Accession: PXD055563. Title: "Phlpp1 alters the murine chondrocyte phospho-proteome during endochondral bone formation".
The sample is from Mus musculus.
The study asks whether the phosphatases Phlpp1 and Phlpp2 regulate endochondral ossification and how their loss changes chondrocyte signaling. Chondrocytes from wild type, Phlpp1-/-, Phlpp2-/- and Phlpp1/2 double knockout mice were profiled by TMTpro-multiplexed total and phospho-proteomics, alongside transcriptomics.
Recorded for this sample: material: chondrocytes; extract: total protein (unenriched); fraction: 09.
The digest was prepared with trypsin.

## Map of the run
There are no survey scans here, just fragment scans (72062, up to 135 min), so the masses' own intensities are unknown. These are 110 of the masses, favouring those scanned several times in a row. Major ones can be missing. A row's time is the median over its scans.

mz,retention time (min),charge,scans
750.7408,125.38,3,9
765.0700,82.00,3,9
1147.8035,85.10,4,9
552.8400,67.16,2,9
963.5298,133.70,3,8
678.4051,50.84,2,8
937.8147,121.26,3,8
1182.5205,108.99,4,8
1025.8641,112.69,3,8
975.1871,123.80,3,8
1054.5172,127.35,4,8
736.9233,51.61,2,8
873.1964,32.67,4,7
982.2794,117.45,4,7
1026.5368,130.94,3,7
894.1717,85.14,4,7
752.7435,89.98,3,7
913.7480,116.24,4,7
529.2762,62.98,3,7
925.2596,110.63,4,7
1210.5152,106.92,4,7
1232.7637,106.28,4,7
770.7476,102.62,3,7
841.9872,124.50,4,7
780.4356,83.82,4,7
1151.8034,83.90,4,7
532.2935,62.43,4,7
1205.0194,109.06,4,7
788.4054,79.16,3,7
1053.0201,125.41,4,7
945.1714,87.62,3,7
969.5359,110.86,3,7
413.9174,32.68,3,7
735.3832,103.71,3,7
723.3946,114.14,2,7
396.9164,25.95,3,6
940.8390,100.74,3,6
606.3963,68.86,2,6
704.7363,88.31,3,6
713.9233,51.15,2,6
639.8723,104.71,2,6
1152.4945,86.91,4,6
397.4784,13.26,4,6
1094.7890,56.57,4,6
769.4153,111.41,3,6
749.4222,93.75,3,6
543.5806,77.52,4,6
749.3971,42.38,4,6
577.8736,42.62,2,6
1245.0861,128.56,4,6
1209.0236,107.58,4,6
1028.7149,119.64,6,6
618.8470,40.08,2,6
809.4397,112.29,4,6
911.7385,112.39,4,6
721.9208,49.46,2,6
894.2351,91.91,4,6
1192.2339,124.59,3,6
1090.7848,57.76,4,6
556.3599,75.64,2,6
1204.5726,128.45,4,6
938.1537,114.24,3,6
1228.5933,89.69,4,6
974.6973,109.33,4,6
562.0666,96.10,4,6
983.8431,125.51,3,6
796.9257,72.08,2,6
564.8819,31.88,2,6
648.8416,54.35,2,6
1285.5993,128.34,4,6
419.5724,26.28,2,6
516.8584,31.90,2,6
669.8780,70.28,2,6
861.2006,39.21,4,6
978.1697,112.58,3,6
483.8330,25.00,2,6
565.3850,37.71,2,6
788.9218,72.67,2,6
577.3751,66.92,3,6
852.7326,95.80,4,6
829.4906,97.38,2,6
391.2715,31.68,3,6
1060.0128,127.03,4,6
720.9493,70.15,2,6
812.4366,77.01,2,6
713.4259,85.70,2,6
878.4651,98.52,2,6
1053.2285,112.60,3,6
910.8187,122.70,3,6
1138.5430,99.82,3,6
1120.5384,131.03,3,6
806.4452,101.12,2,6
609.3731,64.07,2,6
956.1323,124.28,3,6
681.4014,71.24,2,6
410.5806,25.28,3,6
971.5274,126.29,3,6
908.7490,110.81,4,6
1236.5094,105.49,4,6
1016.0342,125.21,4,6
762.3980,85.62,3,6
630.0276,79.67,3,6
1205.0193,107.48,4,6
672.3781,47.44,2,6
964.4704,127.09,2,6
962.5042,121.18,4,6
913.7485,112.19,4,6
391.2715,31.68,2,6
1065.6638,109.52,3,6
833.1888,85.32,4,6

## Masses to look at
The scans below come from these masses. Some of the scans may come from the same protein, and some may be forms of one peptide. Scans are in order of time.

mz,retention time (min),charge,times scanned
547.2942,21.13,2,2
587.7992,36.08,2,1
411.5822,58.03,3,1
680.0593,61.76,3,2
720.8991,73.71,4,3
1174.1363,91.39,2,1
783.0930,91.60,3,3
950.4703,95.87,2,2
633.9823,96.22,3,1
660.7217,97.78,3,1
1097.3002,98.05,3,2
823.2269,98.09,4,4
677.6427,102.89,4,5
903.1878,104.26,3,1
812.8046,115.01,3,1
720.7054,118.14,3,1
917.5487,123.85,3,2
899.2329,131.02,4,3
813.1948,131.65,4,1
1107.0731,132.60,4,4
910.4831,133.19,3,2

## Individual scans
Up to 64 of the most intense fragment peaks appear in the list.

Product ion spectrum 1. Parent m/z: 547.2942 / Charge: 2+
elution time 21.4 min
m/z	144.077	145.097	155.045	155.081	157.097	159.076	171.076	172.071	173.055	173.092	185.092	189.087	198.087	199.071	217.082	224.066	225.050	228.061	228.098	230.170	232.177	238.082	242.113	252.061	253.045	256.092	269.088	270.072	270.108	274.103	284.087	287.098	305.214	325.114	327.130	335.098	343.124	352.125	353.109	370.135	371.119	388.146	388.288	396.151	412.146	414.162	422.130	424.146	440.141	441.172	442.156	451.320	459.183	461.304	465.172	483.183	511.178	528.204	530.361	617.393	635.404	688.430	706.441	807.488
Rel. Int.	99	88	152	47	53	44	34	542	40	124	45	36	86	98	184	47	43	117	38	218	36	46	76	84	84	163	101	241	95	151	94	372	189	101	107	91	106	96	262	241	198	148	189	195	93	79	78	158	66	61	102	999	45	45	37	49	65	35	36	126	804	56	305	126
Explained peaks: 144.077 -> a2; 145.097 -> internal TA-CO; 155.045 -> b2-NH3; 155.081 -> internal TA-H2O; 157.097 -> internal SP-CO; 159.076 -> internal AS; 172.071 -> b2; 173.055 -> internal GD; 173.092 -> internal TA; 185.092 -> internal SP; 189.087 -> internal DT-CO; 199.071 -> internal DT-H2O; 217.082 -> internal DT; 256.092 -> internal GDT-H2O; 269.088 -> b3-H2O; 270.072 -> b3-NH3; 274.103 -> internal GDT; 287.098 -> b3; 305.214 -> whole tag; 370.135 -> b4-H2O; 371.119 -> b4-NH3; 388.146 -> b4; 441.172 -> b5-H2O; 442.156 -> b5-NH3; 451.320 -> y1; 459.183 -> b5; 528.204 -> b6-H2O; 530.361 -> y2-H2O; 617.393 -> y3-H2O; 635.404 -> y3; 688.430 -> y4-H2O; 706.441 -> y4; 807.488 -> y5
Match: NGDTASPK(+304.21)
How sure: 98%
Source protein: Protein disulfide-isomerase (P4hb, P09103)

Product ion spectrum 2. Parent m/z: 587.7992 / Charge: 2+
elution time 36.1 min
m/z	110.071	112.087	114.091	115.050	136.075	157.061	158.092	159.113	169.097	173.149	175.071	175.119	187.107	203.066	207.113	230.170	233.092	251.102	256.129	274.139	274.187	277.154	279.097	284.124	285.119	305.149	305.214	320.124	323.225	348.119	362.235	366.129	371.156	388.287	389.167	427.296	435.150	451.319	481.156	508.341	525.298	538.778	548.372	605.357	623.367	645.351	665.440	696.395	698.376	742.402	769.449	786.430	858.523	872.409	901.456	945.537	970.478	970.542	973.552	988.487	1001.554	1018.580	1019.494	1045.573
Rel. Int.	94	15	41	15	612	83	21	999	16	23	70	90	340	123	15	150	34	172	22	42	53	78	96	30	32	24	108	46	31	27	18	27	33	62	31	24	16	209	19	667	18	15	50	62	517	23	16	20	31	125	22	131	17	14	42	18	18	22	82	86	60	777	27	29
Explained peaks: 136.075 -> immonium Y; 159.113 -> a2; 169.097 -> b2-H2O; 175.071 -> internal SD-CO; 187.107 -> b2; 203.066 -> internal SD; 251.102 -> internal DY-CO; 256.129 -> b3-H2O; 274.139 -> b3; 279.097 -> internal DY; 305.214 -> whole tag; 348.119 -> internal SDY-H2O; 366.129 -> internal SDY; 371.156 -> b4-H2O; 389.167 -> b4; 451.319 -> y1; 481.156 -> internal SDYD; 508.341 -> y2; 605.357 -> y3-H2O; 623.367 -> y3; 786.430 -> y4; 901.456 -> y5; 970.478 -> y6-H2O; 988.487 -> y6
Match: SVSDYDGK(+304.21)
How sure: 99%
Source protein: Protein disulfide-isomerase (P4hb, P09103)

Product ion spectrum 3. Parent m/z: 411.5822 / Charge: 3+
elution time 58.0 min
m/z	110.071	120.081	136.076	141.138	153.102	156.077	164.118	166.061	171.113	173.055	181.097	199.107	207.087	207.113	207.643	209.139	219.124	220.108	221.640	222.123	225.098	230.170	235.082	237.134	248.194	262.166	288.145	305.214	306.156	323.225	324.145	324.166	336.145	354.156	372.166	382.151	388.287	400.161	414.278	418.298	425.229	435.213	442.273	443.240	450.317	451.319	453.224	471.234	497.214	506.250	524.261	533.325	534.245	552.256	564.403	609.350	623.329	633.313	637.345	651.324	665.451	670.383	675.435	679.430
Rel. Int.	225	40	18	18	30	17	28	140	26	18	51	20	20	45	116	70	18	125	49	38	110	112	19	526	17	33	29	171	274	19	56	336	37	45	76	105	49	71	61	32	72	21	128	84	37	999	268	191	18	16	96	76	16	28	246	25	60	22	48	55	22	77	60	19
Explained peaks: 110.071 -> immonium H; 120.081 -> immonium F; 171.113 -> internal PT-CO; 181.097 -> internal PT-H2O; 199.107 -> internal PT; 207.087 -> internal HS-H2O; 209.139 -> a2; 219.124 -> b2-H2O; 225.098 -> internal HS; 237.134 -> b2; 305.214 -> whole tag; 306.156 -> b3-H2O; 324.166 -> b3; 354.156 -> internal HSF-H2O; 372.166 -> internal HSF; 443.240 -> a4; 451.319 -> y1; 453.224 -> b4-H2O; 471.234 -> b4; 564.403 -> y2; 651.324 -> b6-H2O; 665.451 -> y3
Match: VHSFPTLK(+304.21)
How sure: 99%
Source protein: Protein disulfide-isomerase (P4hb, P09103)

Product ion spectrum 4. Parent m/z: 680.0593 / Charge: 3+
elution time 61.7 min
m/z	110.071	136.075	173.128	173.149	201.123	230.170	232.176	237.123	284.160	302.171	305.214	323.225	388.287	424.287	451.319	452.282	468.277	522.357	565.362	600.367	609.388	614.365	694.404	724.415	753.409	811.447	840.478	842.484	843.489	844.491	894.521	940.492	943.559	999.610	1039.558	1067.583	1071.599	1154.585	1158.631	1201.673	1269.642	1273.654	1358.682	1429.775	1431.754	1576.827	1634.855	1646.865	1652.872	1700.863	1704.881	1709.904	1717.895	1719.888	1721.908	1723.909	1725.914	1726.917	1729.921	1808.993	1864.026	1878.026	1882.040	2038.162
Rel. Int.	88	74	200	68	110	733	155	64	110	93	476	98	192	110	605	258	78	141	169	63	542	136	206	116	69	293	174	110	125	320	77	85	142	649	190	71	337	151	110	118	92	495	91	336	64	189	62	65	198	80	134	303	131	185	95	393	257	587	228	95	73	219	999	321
Explained peaks: 305.214 -> whole tag; 424.287 -> a1; 451.319 -> y1; 452.282 -> b1; 522.357 -> y2; 609.388 -> y3; 614.365 -> b5++; 724.415 -> y4; 811.447 -> y5; 940.492 -> y6; 999.610 -> b3; 1039.558 -> y7; 1154.585 -> y8; 1429.775 -> b7; 2038.162 -> precursor
Match: (+304.21)-FK(+304.21)DVESDSAK(+304.21)
How sure: 99%
Source protein: Protein disulfide-isomerase (P4hb, P09103)

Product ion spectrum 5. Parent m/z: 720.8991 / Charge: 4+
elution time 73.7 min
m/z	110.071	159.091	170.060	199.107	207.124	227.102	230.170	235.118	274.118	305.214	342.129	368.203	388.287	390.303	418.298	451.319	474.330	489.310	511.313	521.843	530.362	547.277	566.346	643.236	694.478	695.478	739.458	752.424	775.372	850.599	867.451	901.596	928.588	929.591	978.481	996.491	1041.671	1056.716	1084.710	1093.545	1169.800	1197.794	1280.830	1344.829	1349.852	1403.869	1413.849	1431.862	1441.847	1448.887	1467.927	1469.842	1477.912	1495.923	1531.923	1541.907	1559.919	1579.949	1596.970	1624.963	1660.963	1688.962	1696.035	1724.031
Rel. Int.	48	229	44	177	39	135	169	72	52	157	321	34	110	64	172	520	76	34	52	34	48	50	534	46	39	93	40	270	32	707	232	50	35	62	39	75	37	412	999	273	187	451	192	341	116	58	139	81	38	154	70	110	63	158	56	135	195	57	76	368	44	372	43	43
Explained peaks: 110.071 -> immonium H; 159.091 -> immonium W; 199.107 -> internal PE-CO; 207.124 -> internal PH-CO; 227.102 -> internal PE; 235.118 -> internal PH; 305.214 -> whole tag; 342.129 -> internal PED; 368.203 -> y3-NH3++; 390.303 -> a1; 418.298 -> b1; 451.319 -> y1; 474.330 -> b3++; 530.362 -> internal K(+304.21)P; 547.277 -> y6++; 566.346 -> y2; 643.236 -> internal PEDWD; 752.424 -> y3; 850.599 -> b2; 867.451 -> y4; 978.481 -> y5-H2O; 996.491 -> y5; 1056.716 -> a4; 1084.710 -> b4; 1093.545 -> y6; 1169.800 -> a5; 1197.794 -> b5; 1280.830 -> b6-CH4SO; 1344.829 -> b6; 1403.869 -> a7; 1413.849 -> b7-H2O; 1431.862 -> b7; 1495.923 -> b8-CH4SO; 1531.923 -> a8; 1541.907 -> b8-H2O; 1559.919 -> b8; 1624.963 -> b9-CH4SO; 1660.963 -> a9; 1688.962 -> b9; 1724.031 -> b10-CH4SO
Match: (+304.21)-IK(+304.21)PHLM(+15.99)SQEVPEDWDK(+304.21)
How sure: 99%
Source protein: Protein disulfide-isomerase (P4hb, P09103)

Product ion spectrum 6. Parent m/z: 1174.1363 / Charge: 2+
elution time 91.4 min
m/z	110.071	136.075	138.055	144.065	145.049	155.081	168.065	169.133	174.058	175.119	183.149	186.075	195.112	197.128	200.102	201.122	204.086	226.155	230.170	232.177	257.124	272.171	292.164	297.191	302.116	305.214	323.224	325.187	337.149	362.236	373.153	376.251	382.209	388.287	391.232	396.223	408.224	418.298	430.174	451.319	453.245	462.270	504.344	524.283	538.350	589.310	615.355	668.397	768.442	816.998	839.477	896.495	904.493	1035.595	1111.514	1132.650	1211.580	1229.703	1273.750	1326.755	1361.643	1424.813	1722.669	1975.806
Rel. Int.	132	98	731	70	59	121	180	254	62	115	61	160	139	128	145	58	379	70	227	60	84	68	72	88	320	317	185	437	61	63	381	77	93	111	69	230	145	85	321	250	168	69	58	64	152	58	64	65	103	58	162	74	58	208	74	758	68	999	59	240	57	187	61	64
Explained peaks: 174.058 -> b1; 257.124 -> internal QAG; 292.164 -> internal PPP; 302.116 -> b2; 305.214 -> whole tag; 325.187 -> internal PVQ; 373.153 -> b3; 382.209 -> internal GPVQ; 391.232 -> internal VPPP; 396.223 -> internal PVQA; 430.174 -> b4; 451.319 -> y1; 462.270 -> internal PPPVA; 538.350 -> y2; 768.442 -> y4; 839.477 -> y5; 1035.595 -> y7; 1132.650 -> y8; 1229.703 -> y9; 1326.755 -> y10
Match: (+42.01)-MQAGPVQAVPPPPPVATESK(+304.21)
How sure: 99%
Source protein: Splicing factor 3A subunit 1 (Sf3a1, Q8K4Z5)

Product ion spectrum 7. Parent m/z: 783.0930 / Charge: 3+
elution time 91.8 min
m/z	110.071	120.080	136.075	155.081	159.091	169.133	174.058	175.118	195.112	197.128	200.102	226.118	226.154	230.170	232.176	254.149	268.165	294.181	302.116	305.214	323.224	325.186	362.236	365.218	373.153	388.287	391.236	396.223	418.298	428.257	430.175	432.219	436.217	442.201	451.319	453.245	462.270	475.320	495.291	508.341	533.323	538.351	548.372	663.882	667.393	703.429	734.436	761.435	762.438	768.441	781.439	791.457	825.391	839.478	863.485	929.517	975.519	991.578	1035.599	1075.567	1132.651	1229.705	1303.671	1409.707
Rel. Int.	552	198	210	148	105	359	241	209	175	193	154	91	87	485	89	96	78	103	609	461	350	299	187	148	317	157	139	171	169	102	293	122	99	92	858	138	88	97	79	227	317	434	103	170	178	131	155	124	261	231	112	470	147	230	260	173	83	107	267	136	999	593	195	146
Same neutral mass as scan 6, in a different charge state and at about the same time. Recurring here: scan 6's b4, y1, y2, y4, y5, y7, y8 and y9.
Explained peaks: 174.058 -> b1; 226.118 -> internal AGP; 254.149 -> internal GPV; 268.165 -> internal AVP; 294.181 -> internal VPP; 302.116 -> b2; 305.214 -> whole tag; 325.186 -> internal PVQ; 365.218 -> internal AVPP; 373.153 -> b3; 391.236 -> internal VPPP; 396.223 -> internal PVQA; 430.175 -> b4; 451.319 -> y1; 462.270 -> internal PPPVA; 495.291 -> internal PVQAV; 538.351 -> y2; 663.882 -> y10++; 667.393 -> y3; 768.441 -> y4; 825.391 -> b8; 839.478 -> y5; 1035.599 -> y7; 1132.651 -> y8; 1229.705 -> y9
Match: (+42.01)-MQAGPVQAVPPPPPVATESK(+304.21)
How sure: 99%
Source protein: Splicing factor 3A subunit 1 (Sf3a1, Q8K4Z5)

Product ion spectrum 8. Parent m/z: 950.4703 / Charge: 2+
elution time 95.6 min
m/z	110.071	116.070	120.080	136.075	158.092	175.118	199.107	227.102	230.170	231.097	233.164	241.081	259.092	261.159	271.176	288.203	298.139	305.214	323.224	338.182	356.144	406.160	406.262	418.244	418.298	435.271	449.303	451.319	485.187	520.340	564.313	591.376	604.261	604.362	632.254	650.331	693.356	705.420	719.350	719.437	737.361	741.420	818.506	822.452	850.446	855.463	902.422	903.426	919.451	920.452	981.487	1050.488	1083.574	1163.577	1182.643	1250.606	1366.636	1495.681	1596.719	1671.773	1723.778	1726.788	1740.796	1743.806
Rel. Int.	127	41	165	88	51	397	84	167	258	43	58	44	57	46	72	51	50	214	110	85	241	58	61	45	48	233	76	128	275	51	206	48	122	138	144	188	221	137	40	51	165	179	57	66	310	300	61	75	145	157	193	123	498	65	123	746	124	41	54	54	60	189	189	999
Explained peaks: 120.080 -> immonium F; 158.092 -> y1-NH3; 175.118 -> y1; 271.176 -> y2-NH3; 288.203 -> y2; 305.214 -> whole tag; 356.144 -> internal PEE; 406.160 -> internal EEF; 406.262 -> b1; 418.244 -> y3-NH3; 435.271 -> y3; 485.187 -> internal PEEE; 564.313 -> y4; 632.254 -> internal PEEEF; 650.331 -> b3; 693.356 -> y5; 719.350 -> b4-H2O; 737.361 -> b4; 822.452 -> a5; 850.446 -> b5; 902.422 -> y7-NH3; 919.451 -> y7; 920.452 -> y7 M+1; 981.487 -> b6; 1050.488 -> y8; 1163.577 -> y9; 1250.606 -> y10
Match: (+304.21)-TEDSLMPEEEFLR
How sure: 99%
Source protein: Splicing factor 3A subunit 1 (Sf3a1, Q8K4Z5)

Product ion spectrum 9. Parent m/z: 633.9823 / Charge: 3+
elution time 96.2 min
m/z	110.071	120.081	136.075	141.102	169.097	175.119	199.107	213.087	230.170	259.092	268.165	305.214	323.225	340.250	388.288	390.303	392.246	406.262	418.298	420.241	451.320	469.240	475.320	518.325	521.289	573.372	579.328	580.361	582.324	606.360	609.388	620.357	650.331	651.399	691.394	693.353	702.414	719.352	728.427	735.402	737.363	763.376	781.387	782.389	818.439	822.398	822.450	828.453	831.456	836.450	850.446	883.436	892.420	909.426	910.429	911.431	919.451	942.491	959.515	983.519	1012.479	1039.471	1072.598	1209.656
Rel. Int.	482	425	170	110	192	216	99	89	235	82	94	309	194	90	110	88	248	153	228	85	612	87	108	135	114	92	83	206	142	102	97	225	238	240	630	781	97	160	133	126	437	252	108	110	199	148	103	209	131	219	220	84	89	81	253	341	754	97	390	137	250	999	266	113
Same neutral mass as scan 8, at another charge. Shared peaks include scan 8's b1, b3, b4, b5, y1, y5 and y7.
Explained peaks: 120.081 -> immonium F; 175.119 -> y1; 305.214 -> whole tag; 406.262 -> b1; 650.331 -> b3; 693.353 -> y5; 719.352 -> b4-H2O; 737.363 -> b4; 822.398 -> y6; 822.450 -> a5; 850.446 -> b5; 919.451 -> y7
Match: (+304.21)-TEDSLMPEEEFLR
How sure: 99%
Source protein: Splicing factor 3A subunit 1 (Sf3a1, Q8K4Z5)
Another precursor seems to contribute: (+304.21)-DTVAHIQEELATLR (3+), giving 521.289 -> b2; 573.372 -> y5; 620.357 -> b3; 691.394 -> b4; 702.414 -> y6; 828.453 -> b5; 831.456 -> y7; 959.515 -> y8; 1072.598 -> y9; 1209.656 -> y10

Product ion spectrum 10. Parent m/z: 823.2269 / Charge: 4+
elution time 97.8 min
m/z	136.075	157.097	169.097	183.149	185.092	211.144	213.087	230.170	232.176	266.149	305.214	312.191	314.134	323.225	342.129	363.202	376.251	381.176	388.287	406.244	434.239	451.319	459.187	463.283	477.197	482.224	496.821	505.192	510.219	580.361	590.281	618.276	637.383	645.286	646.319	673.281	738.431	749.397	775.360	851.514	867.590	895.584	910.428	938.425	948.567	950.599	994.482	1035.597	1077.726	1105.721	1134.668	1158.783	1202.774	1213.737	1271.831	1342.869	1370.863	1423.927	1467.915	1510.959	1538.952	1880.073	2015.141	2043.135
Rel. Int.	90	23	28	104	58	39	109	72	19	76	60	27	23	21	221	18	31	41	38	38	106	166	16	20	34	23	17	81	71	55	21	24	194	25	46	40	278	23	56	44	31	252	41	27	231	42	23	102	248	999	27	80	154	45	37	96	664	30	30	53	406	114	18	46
Explained peaks: 136.075 -> immonium Y; 157.097 -> internal SP-CO; 169.097 -> internal PA; 183.149 -> internal PL-CO; 185.092 -> internal SP; 211.144 -> internal PL; 213.087 -> internal PD; 266.149 -> internal PPA; 305.214 -> whole tag; 312.191 -> internal PIT; 342.129 -> internal PDE; 363.202 -> internal PPAP; 376.251 -> b1; 381.176 -> internal PAPD; 434.239 -> internal PPAPA; 451.319 -> y1; 463.283 -> b2; 496.821 -> b4++; 505.192 -> internal PDEY; 510.219 -> internal PAPDE; 580.361 -> y2; 618.276 -> internal PDEYL; 637.383 -> y3; 673.281 -> internal PAPDEY; 738.431 -> y4; 851.514 -> y5; 867.590 -> a3; 895.584 -> b3; 948.567 -> y6; 1035.597 -> y7; 1077.726 -> a5; 1105.721 -> b5; 1134.668 -> y8; 1202.774 -> b6; 1342.869 -> a8; 1370.863 -> b8; 1467.915 -> b9; 1510.959 -> a10; 1538.952 -> b10; 1880.073 -> b13; 2015.141 -> a14; 2043.135 -> b14
Match: (+304.21)-ASK(+304.21)PLPPAPAPDEYLVSPITGEK(+304.21)
How sure: 99%
Source protein: Splicing factor 3A subunit 1 (Sf3a1, Q8K4Z5)

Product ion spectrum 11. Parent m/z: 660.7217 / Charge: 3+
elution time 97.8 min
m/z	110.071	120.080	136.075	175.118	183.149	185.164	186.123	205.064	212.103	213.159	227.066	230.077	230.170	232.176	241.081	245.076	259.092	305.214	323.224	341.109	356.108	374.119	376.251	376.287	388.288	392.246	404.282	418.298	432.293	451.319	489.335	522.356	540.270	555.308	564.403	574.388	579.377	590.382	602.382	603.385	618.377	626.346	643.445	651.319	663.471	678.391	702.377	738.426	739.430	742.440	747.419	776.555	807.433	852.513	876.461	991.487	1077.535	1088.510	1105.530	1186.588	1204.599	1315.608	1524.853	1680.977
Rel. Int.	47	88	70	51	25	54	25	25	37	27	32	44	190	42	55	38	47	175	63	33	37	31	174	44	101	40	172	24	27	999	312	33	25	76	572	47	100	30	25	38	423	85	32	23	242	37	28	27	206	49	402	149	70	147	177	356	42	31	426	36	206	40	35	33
Explained peaks: 185.164 -> internal VL-CO; 213.159 -> internal VL; 227.066 -> internal ED-H2O; 230.077 -> internal DN; 241.081 -> internal EE-H2O; 245.076 -> internal ED; 259.092 -> internal EE; 305.214 -> whole tag; 356.108 -> internal EED-H2O; 374.119 -> internal EED; 376.251 -> b1; 451.319 -> y1; 489.335 -> b2; 564.403 -> y2; 590.382 -> a3; 618.377 -> b3; 663.471 -> y3; 747.419 -> b4; 776.555 -> y4; 876.461 -> b5; 991.487 -> b6; 1077.535 -> a7; 1088.510 -> b7-NH3; 1105.530 -> b7; 1186.588 -> b8-H2O; 1204.599 -> b8
Match: (+304.21)-ALEEEDNVLVLK(+304.21)
How sure: 99%
Source protein: Protein disulfide-isomerase (P4hb, P09103)

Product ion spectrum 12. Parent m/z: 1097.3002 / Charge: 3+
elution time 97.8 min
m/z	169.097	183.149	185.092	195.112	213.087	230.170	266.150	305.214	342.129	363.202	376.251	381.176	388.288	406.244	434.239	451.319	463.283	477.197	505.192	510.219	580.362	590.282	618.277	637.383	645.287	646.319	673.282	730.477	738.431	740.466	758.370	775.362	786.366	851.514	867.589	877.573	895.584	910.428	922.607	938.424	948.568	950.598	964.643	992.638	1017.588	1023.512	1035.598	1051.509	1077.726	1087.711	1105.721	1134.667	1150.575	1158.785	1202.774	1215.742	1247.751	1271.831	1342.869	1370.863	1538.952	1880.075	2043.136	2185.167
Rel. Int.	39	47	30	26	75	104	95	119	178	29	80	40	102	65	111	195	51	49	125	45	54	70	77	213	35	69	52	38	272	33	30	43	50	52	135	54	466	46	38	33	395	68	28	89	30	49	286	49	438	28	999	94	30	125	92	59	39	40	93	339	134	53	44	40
Same neutral mass as scan 10, at another charge and at about the same time. Recurring here: that scan's y1, y2, y3, y4, y5, y6, y7 and y8.
Explained peaks: 169.097 -> internal PA; 185.092 -> internal SP; 195.112 -> internal PP; 213.087 -> internal PD; 266.150 -> internal PPA; 305.214 -> whole tag; 342.129 -> internal PDE; 363.202 -> internal PPAP; 376.251 -> b1; 381.176 -> internal PAPD; 434.239 -> internal PPAPA; 451.319 -> y1; 463.283 -> b2; 505.192 -> internal PDEY; 510.219 -> internal PAPDE; 580.362 -> y2; 618.277 -> internal PDEYL; 637.383 -> y3; 673.282 -> internal PAPDEY; 730.477 -> internal SK(+304.21)PL; 738.431 -> y4; 851.514 -> y5; 867.589 -> a3; 877.573 -> b3-H2O; 895.584 -> b3; 948.568 -> y6; 964.643 -> a4; 992.638 -> b4; 1017.588 -> y7-H2O; 1035.598 -> y7; 1077.726 -> a5; 1087.711 -> b5-H2O; 1105.721 -> b5; 1134.667 -> y8; 1202.774 -> b6; 1247.751 -> y9; 1342.869 -> a8; 1370.863 -> b8; 1538.952 -> b10; 1880.075 -> b13; 2043.136 -> b14; 2185.167 -> y18
Match: (+304.21)-ASK(+304.21)PLPPAPAPDEYLVSPITGEK(+304.21)
How sure: 99%
Source protein: Splicing factor 3A subunit 1 (Sf3a1, Q8K4Z5)

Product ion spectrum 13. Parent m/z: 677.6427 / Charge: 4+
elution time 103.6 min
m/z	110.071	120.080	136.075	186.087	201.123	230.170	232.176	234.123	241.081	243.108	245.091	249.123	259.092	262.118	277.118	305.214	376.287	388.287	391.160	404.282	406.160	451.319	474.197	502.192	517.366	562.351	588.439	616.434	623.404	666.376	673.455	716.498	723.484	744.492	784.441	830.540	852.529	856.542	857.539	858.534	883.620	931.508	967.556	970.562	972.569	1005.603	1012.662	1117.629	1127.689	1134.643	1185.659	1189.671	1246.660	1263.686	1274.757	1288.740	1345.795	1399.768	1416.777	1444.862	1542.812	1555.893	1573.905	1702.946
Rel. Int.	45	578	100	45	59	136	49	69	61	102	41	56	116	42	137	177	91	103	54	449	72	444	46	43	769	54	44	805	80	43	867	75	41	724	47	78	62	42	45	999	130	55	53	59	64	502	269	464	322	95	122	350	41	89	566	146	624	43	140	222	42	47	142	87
Explained peaks: 120.080 -> immonium F; 186.087 -> internal AN; 234.123 -> internal NF-CO; 241.081 -> internal EE-H2O; 243.108 -> internal GAN; 249.123 -> internal FE-CO; 259.092 -> internal EE; 262.118 -> internal NF; 277.118 -> internal FE; 305.214 -> whole tag; 376.287 -> a1; 391.160 -> internal NFE; 404.282 -> b1; 406.160 -> internal FEE; 451.319 -> y1; 517.366 -> b2; 562.351 -> internal EK(+304.21); 588.439 -> a3; 616.434 -> b3; 673.455 -> b4; 716.498 -> a5; 744.492 -> b5; 830.540 -> a6; 858.534 -> b6; 883.620 -> y2; 1005.603 -> b7; 1012.662 -> y3; 1117.629 -> b8-NH3; 1127.689 -> y4; 1134.643 -> b8; 1246.660 -> b9-NH3; 1263.686 -> b9; 1274.757 -> y5; 1345.795 -> y6; 1416.777 -> b11-NH3; 1444.862 -> y7; 1555.893 -> y8-H2O; 1573.905 -> y8; 1702.946 -> y9
Match: (+304.21)-VLVGANFEEVAFDEK(+304.21)K(+304.21)
How sure: 99%
Source protein: Protein disulfide-isomerase (P4hb, P09103)

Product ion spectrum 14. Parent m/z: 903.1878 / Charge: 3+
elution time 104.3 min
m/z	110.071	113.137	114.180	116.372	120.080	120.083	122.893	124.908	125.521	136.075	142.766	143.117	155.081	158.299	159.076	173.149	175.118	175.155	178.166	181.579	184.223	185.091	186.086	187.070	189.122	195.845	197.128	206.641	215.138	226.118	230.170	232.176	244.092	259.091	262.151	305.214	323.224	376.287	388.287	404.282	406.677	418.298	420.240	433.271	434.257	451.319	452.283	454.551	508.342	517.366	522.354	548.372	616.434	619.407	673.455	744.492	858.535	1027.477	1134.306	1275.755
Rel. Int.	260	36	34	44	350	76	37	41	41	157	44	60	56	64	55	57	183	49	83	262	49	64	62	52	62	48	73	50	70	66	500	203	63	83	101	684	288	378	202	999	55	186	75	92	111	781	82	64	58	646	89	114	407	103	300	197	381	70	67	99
Same neutral mass as scan 13, at another charge. Recurring here: that scan's b1, b2, b3, b4, b5, b6 and y1.
Explained peaks: 120.080 -> immonium F; 186.086 -> internal AN; 259.091 -> internal EE; 305.214 -> whole tag; 376.287 -> a1; 404.282 -> b1; 451.319 -> y1; 517.366 -> b2; 616.434 -> b3; 673.455 -> b4; 744.492 -> b5; 858.535 -> b6
Match: (+304.21)-VLVGANFEEVAFDEK(+304.21)K(+304.21)
How sure: 90%
Source protein: Protein disulfide-isomerase (P4hb, P09103)

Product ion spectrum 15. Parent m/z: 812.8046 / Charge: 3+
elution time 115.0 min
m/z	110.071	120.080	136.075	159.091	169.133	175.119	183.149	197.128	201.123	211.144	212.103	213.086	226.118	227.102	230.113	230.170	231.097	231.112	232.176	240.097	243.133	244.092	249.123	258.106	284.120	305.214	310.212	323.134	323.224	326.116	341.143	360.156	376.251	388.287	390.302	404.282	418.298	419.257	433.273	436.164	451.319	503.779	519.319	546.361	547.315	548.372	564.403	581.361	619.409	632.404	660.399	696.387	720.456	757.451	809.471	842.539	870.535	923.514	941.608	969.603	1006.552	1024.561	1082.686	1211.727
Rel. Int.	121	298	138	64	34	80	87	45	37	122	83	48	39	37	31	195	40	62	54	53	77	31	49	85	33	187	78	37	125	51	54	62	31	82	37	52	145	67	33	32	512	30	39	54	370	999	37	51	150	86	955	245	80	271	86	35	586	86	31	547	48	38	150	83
Explained peaks: 120.080 -> immonium F; 183.149 -> internal LP-CO; 211.144 -> internal LP; 212.103 -> internal QT-H2O; 213.086 -> internal TE-H2O; 230.113 -> internal QT; 231.097 -> internal TE; 231.112 -> internal FT-H2O; 240.097 -> internal EQ-H2O; 243.133 -> internal IE; 249.123 -> internal FT; 258.106 -> internal EQ; 305.214 -> whole tag; 310.212 -> y3++; 419.257 -> b1; 451.319 -> y1; 519.319 -> a2; 547.315 -> b2; 548.372 -> y2; 619.409 -> y3; 632.404 -> a3; 660.399 -> b3; 720.456 -> y4; 757.451 -> b4; 842.539 -> a5; 870.535 -> b5; 941.608 -> a6; 969.603 -> b6; 1082.686 -> b7; 1211.727 -> b8
Match: (+304.21)-NQLPLVIEFTEQTAPK(+304.21)
How sure: 99%
Source protein: Protein disulfide-isomerase (P4hb, P09103)

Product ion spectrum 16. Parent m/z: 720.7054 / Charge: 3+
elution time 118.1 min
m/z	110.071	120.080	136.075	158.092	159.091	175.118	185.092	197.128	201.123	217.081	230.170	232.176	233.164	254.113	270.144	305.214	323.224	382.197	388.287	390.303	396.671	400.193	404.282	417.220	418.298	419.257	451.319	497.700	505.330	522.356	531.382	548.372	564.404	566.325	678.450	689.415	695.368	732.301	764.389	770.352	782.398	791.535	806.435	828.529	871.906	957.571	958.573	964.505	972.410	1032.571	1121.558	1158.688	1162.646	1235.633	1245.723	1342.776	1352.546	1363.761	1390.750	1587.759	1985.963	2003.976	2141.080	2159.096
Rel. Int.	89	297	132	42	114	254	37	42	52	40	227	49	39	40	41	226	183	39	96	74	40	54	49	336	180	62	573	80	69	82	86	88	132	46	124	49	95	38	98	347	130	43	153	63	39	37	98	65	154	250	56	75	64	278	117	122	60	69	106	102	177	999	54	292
Explained peaks: 110.071 -> immonium H; 120.080 -> immonium F; 158.092 -> y1-NH3; 175.118 -> y1; 305.214 -> whole tag; 390.303 -> a1; 400.193 -> y3-NH3; 417.220 -> y3; 418.298 -> b1; 531.382 -> b2; 678.450 -> b3; 770.352 -> y6; 791.535 -> b4; 871.906 -> y14++; 972.410 -> y8; 1352.546 -> y11-NH3; 1390.750 -> b9
Match: (+304.21)-ILFIFIDSDHTDNQR plus a sodium ion in place of a proton (+21.982 Da), site not determined
How sure: 90%
Source protein: Protein disulfide-isomerase (P4hb, P09103)

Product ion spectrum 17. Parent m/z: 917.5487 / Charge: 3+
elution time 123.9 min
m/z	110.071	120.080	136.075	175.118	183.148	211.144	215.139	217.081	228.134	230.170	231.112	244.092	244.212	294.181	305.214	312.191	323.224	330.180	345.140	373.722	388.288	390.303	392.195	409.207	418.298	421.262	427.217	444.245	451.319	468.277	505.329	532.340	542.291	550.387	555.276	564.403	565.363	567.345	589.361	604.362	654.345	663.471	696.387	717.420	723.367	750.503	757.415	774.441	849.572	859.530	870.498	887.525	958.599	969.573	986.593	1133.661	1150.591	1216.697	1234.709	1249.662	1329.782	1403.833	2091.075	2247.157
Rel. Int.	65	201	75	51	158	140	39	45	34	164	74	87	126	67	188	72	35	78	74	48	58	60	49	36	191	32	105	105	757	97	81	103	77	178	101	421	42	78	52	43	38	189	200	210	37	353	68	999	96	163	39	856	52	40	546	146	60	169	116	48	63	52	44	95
Explained peaks: 120.080 -> immonium F; 183.148 -> internal LP-CO; 211.144 -> internal LP; 215.139 -> internal TL; 217.081 -> internal TD; 228.134 -> internal QV; 244.092 -> internal DQ; 294.181 -> internal TLP-H2O; 305.214 -> whole tag; 312.191 -> internal TLP; 345.140 -> internal TDQ; 390.303 -> a1; 418.298 -> b1; 427.217 -> internal PLTD; 451.319 -> y1; 532.340 -> b2; 555.276 -> internal PLTDQ; 564.403 -> y2; 589.361 -> b3; 654.345 -> internal PLTDQV; 663.471 -> y3; 717.420 -> b4; 750.503 -> y4; 757.415 -> b5-NH3; 774.441 -> b5; 849.572 -> y5; 859.530 -> a6; 870.498 -> b6-NH3; 887.525 -> b6; 958.599 -> a7; 969.573 -> b7-NH3; 986.593 -> b7; 1133.661 -> b8; 1216.697 -> b9-H2O; 1234.709 -> b9; 1329.782 -> b10-H2O; 1403.833 -> y10
Match: (+304.21)-LNGQGLVFTLPLTDQVSVIK(+304.21)
How sure: 99%
Source protein: Splicing factor 3A subunit 1 (Sf3a1, Q8K4Z5)

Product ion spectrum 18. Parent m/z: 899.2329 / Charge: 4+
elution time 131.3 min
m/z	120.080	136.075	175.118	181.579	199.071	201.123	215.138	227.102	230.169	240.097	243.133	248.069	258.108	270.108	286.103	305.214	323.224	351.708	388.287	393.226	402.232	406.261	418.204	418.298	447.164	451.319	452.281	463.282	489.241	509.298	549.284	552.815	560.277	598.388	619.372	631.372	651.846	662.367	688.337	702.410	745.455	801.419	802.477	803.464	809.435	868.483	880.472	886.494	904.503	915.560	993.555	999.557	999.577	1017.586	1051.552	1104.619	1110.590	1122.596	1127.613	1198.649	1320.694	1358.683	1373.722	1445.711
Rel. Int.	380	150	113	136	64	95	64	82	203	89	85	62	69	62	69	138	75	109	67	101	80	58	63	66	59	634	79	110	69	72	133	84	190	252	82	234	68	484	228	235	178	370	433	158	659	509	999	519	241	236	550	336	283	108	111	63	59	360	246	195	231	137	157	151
Explained peaks: 120.080 -> immonium F; 305.214 -> whole tag; 393.226 -> y4-NH3++; 406.261 -> b1; 451.319 -> y1; 463.282 -> b2; 598.388 -> y2; 631.372 -> b4; 702.410 -> b5; 745.455 -> y3; 802.477 -> y4; 803.464 -> b6; 886.494 -> b7-H2O; 904.503 -> b7; 915.560 -> y5; 999.577 -> b8-H2O; 1017.586 -> b8; 1104.619 -> b9; 1320.694 -> b11; 1373.722 -> b12-H2O
Match: (+304.21)-TGPAATTLSDTAAAESLVDSSEVTVIGFFK(+304.21)
How sure: 90%
Source protein: Protein disulfide-isomerase (P4hb, P09103)
Another precursor seems to contribute: (+304.21)-DELFALEQSC(+57.02)AQVVLQAANER (3+), giving 175.118 -> y1; 418.204 -> y3; 489.241 -> y4; 549.284 -> b2; 560.277 -> y5; 662.367 -> b3; 688.337 -> y6; 801.419 -> y7; 809.435 -> b4; 880.472 -> b5; 993.555 -> b6; 999.557 -> y9; 1122.596 -> b7; 1127.613 -> y10; 1198.649 -> y11; 1358.683 -> y12; 1445.711 -> y13

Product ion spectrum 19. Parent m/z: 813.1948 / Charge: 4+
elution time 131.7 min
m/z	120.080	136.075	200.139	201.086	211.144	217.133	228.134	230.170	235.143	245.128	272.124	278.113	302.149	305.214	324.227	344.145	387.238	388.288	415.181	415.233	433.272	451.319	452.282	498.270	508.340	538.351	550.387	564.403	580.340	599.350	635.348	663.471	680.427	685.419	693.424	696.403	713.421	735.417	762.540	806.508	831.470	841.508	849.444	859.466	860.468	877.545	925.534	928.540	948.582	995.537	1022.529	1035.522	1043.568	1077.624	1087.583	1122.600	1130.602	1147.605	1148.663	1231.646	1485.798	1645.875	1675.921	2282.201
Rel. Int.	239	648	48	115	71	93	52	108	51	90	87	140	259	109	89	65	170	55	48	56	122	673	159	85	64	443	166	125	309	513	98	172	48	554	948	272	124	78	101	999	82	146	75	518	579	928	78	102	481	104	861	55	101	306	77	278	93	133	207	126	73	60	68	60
Explained peaks: 120.080 -> immonium F; 201.086 -> internal AE; 211.144 -> internal IP; 217.133 -> internal PF-CO; 245.128 -> internal PF; 272.124 -> internal AAE; 302.149 -> internal PFG; 305.214 -> whole tag; 344.145 -> internal IDD; 415.181 -> internal AIDD; 415.233 -> internal IPFG; 433.272 -> b1; 451.319 -> y1; 538.351 -> y2; 580.340 -> b2; 685.419 -> y3; 693.424 -> b3; 806.508 -> b4; 841.508 -> y5; 877.545 -> b5; 928.540 -> y6; 948.582 -> b6; 1043.568 -> y7; 1077.624 -> b7; 1130.602 -> y8; 1148.663 -> b8; 1231.646 -> y9; 1645.875 -> y13
Match: (+304.21)-QFLLAAEAIDDIPFGITSN(+0.98)SGVFSK(+304.21)
How sure: 99%
Source protein: Protein disulfide-isomerase (P4hb, P09103)

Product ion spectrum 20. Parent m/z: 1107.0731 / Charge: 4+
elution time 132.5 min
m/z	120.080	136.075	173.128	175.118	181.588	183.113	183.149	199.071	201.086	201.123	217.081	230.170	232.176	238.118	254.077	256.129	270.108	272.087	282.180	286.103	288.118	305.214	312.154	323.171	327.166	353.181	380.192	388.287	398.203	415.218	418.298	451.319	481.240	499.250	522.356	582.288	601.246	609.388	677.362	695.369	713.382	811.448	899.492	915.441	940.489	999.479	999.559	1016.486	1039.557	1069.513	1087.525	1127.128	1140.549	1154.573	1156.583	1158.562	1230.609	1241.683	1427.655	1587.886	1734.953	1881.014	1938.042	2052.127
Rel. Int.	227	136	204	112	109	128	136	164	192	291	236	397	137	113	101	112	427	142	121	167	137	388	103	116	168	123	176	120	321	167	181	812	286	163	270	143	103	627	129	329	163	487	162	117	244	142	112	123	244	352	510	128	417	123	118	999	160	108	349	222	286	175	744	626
Against scan 4, this peptide measures about 2387.11 Da heavier. Recurring here: that scan's y1, y2, y3, y5, y6 and y7.
Explained peaks: 120.080 -> immonium F; 173.128 -> internal LS-CO; 183.113 -> internal LS-H2O; 199.071 -> internal DT-H2O; 201.086 -> internal AE; 201.123 -> internal LS; 217.081 -> internal DT; 238.118 -> b3-H2O; 256.129 -> b3; 270.108 -> internal DTA-H2O; 288.118 -> internal DTA; 305.214 -> whole tag; 327.166 -> b4; 380.192 -> b5-H2O; 398.203 -> b5; 415.218 -> internal SLVD; 451.319 -> y1; 481.240 -> b6-H2O; 499.250 -> b6; 522.356 -> y2; 582.288 -> b7-H2O; 609.388 -> y3; 695.369 -> b8-H2O; 713.382 -> b8; 811.448 -> y5; 915.441 -> b10; 940.489 -> y6; 1016.486 -> b11; 1039.557 -> y7; 1069.513 -> b12-H2O; 1087.525 -> b12; 1140.549 -> b13-H2O; 1158.562 -> b13; 1427.655 -> b16-H2O; 1881.014 -> y11; 1938.042 -> y12
Match: TGPAATTLSDTAAAESLVDSSEVTVIGFFK(+304.21)DVESDSAK(+304.21)
How sure: 90%
Source protein: Protein disulfide-isomerase (P4hb, P09103)

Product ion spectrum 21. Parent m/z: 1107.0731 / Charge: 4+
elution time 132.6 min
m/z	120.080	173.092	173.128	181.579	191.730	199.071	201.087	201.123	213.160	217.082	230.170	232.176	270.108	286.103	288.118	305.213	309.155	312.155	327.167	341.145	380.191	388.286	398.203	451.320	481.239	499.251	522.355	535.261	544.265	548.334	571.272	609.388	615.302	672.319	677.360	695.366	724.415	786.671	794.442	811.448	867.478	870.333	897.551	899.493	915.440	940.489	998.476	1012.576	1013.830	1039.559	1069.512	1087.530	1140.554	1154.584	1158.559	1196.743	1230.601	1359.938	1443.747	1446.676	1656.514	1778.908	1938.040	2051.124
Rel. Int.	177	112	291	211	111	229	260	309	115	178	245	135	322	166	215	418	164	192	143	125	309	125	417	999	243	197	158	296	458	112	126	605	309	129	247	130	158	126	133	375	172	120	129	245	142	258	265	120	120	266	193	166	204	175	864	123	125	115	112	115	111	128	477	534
Same precursor as scan 20 and at about the same time. Shared peaks include scan 20's b13, y1, y2, y3, y5, y6, y7 and y12.
Explained peaks: 120.080 -> immonium F; 173.092 -> internal AT; 173.128 -> internal LS-CO; 199.071 -> internal DT-H2O; 201.087 -> internal AE; 201.123 -> internal LS; 213.160 -> internal LV; 217.082 -> internal DT; 270.108 -> internal DTA-H2O; 288.118 -> internal DTA; 305.213 -> whole tag; 309.155 -> b4-H2O; 327.167 -> b4; 380.191 -> b5-H2O; 398.203 -> b5; 451.320 -> y1; 481.239 -> b6-H2O; 499.251 -> b6; 522.355 -> y2; 548.334 -> internal K(+304.21)D; 609.388 -> y3; 695.366 -> b8-H2O; 724.415 -> y4; 811.448 -> y5; 867.478 -> y10++; 915.440 -> b10; 940.489 -> y6; 998.476 -> b11-H2O; 1039.559 -> y7; 1069.512 -> b12-H2O; 1087.530 -> b12; 1140.554 -> b13-H2O; 1154.584 -> y8; 1158.559 -> b13; 1938.040 -> y12; 2051.124 -> y13
Match: TGPAATTLSDTAAAESLVDSSEVTVIGFFK(+304.21)DVESDSAK(+304.21)
How sure: 90%
Source protein: Protein disulfide-isomerase (P4hb, P09103)

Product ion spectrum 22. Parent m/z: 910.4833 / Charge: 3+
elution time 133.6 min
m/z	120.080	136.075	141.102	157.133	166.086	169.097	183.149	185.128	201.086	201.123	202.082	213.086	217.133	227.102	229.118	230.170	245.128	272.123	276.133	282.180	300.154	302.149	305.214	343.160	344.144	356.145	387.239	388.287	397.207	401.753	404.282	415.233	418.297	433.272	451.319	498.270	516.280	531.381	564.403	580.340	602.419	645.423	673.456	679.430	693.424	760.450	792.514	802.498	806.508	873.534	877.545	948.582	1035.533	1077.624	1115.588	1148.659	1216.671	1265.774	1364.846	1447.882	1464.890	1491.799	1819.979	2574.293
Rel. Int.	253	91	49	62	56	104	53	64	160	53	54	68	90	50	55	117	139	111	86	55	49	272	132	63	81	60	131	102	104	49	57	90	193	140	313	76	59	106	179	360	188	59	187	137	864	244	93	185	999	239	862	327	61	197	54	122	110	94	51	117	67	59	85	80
Against scan 19, the neutral mass is about 520.32 Da lighter. Shared peaks include that scan's b1, b2, b3, b4, b5, b6, b7 and b8.
Explained peaks: 120.080 -> immonium F; 157.133 -> internal LA-CO; 166.086 -> y1; 185.128 -> internal LA; 201.086 -> internal AE; 201.123 -> internal ID-CO; 202.082 -> internal SN; 217.133 -> internal PF-CO; 229.118 -> internal ID; 245.128 -> internal PF; 272.123 -> internal AAE; 300.154 -> internal AID; 302.149 -> internal PFG; 305.214 -> whole tag; 343.160 -> internal AAEA; 344.144 -> internal IDD; 415.233 -> internal IPFG; 433.272 -> b1; 516.280 -> internal PFGIT; 580.340 -> b2; 693.424 -> b3; 806.508 -> b4; 877.545 -> b5; 948.582 -> b6; 1077.624 -> b7; 1148.659 -> b8; 1491.799 -> b11
Match: (+304.21)-QFLLAAEAIDDIPFGITSNSGVF
How sure: 90%
Source protein: Protein disulfide-isomerase (P4hb, P09103)

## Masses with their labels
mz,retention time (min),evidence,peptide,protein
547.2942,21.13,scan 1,NGDTASPK(+304.21),P4hb
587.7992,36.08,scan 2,SVSDYDGK(+304.21),P4hb
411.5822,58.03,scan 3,VHSFPTLK(+304.21),P4hb
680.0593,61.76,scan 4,(+304.21)-FK(+304.21)DVESDSAK(+304.21),P4hb
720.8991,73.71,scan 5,(+304.21)-IK(+304.21)PHLM(+15.99)SQEVPEDWDK(+304.21),P4hb
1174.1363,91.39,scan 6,(+42.01)-MQAGPVQAVPPPPPVATESK(+304.21),Sf3a1
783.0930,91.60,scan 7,(+42.01)-MQAGPVQAVPPPPPVATESK(+304.21),Sf3a1
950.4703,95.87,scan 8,(+304.21)-TEDSLMPEEEFLR,Sf3a1
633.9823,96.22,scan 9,(+304.21)-TEDSLMPEEEFLR,Sf3a1
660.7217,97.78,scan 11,(+304.21)-ALEEEDNVLVLK(+304.21),P4hb
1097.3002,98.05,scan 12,(+304.21)-ASK(+304.21)PLPPAPAPDEYLVSPITGEK(+304.21),Sf3a1
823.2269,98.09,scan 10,(+304.21)-ASK(+304.21)PLPPAPAPDEYLVSPITGEK(+304.21),Sf3a1
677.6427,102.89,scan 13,(+304.21)-VLVGANFEEVAFDEK(+304.21)K(+304.21),P4hb
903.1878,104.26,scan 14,(+304.21)-VLVGANFEEVAFDEK(+304.21)K(+304.21),P4hb
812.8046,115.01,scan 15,(+304.21)-NQLPLVIEFTEQTAPK(+304.21),P4hb
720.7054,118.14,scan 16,"(+304.21)-ILFIFIDSDHTDNQR plus a sodium ion in place of a proton (+21.982 Da), site not determined",P4hb
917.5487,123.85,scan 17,(+304.21)-LNGQGLVFTLPLTDQVSVIK(+304.21),Sf3a1
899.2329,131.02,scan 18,(+304.21)-TGPAATTLSDTAAAESLVDSSEVTVIGFFK(+304.21),P4hb
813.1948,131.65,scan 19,(+304.21)-QFLLAAEAIDDIPFGITSN(+0.98)SGVFSK(+304.21),P4hb
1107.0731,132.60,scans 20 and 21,TGPAATTLSDTAAAESLVDSSEVTVIGFFK(+304.21)DVESDSAK(+304.21),P4hb
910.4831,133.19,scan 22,(+304.21)-QFLLAAEAIDDIPFGITSNSGVF,P4hb

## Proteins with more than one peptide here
- Scans 1, 2, 3, 4, 5, 11, 13, 14, 15, 16, 18, 19, 20, 21 and 22: 13 peptides of Protein disulfide-isomerase (P4hb, P09103). These scans cover residues 21-32, 109-116, 135-197, 234-249, 266-273, 288-302, 353-368, 373-388 and 439-446 of its 509 residues.
- Scans 6, 7, 8, 9, 10, 12 and 17: 4 peptides of Splicing factor 3A subunit 1 (Sf3a1, Q8K4Z5). These scans cover residues 1-20, 395-417, 685-697 and 720-739 of its 791 residues.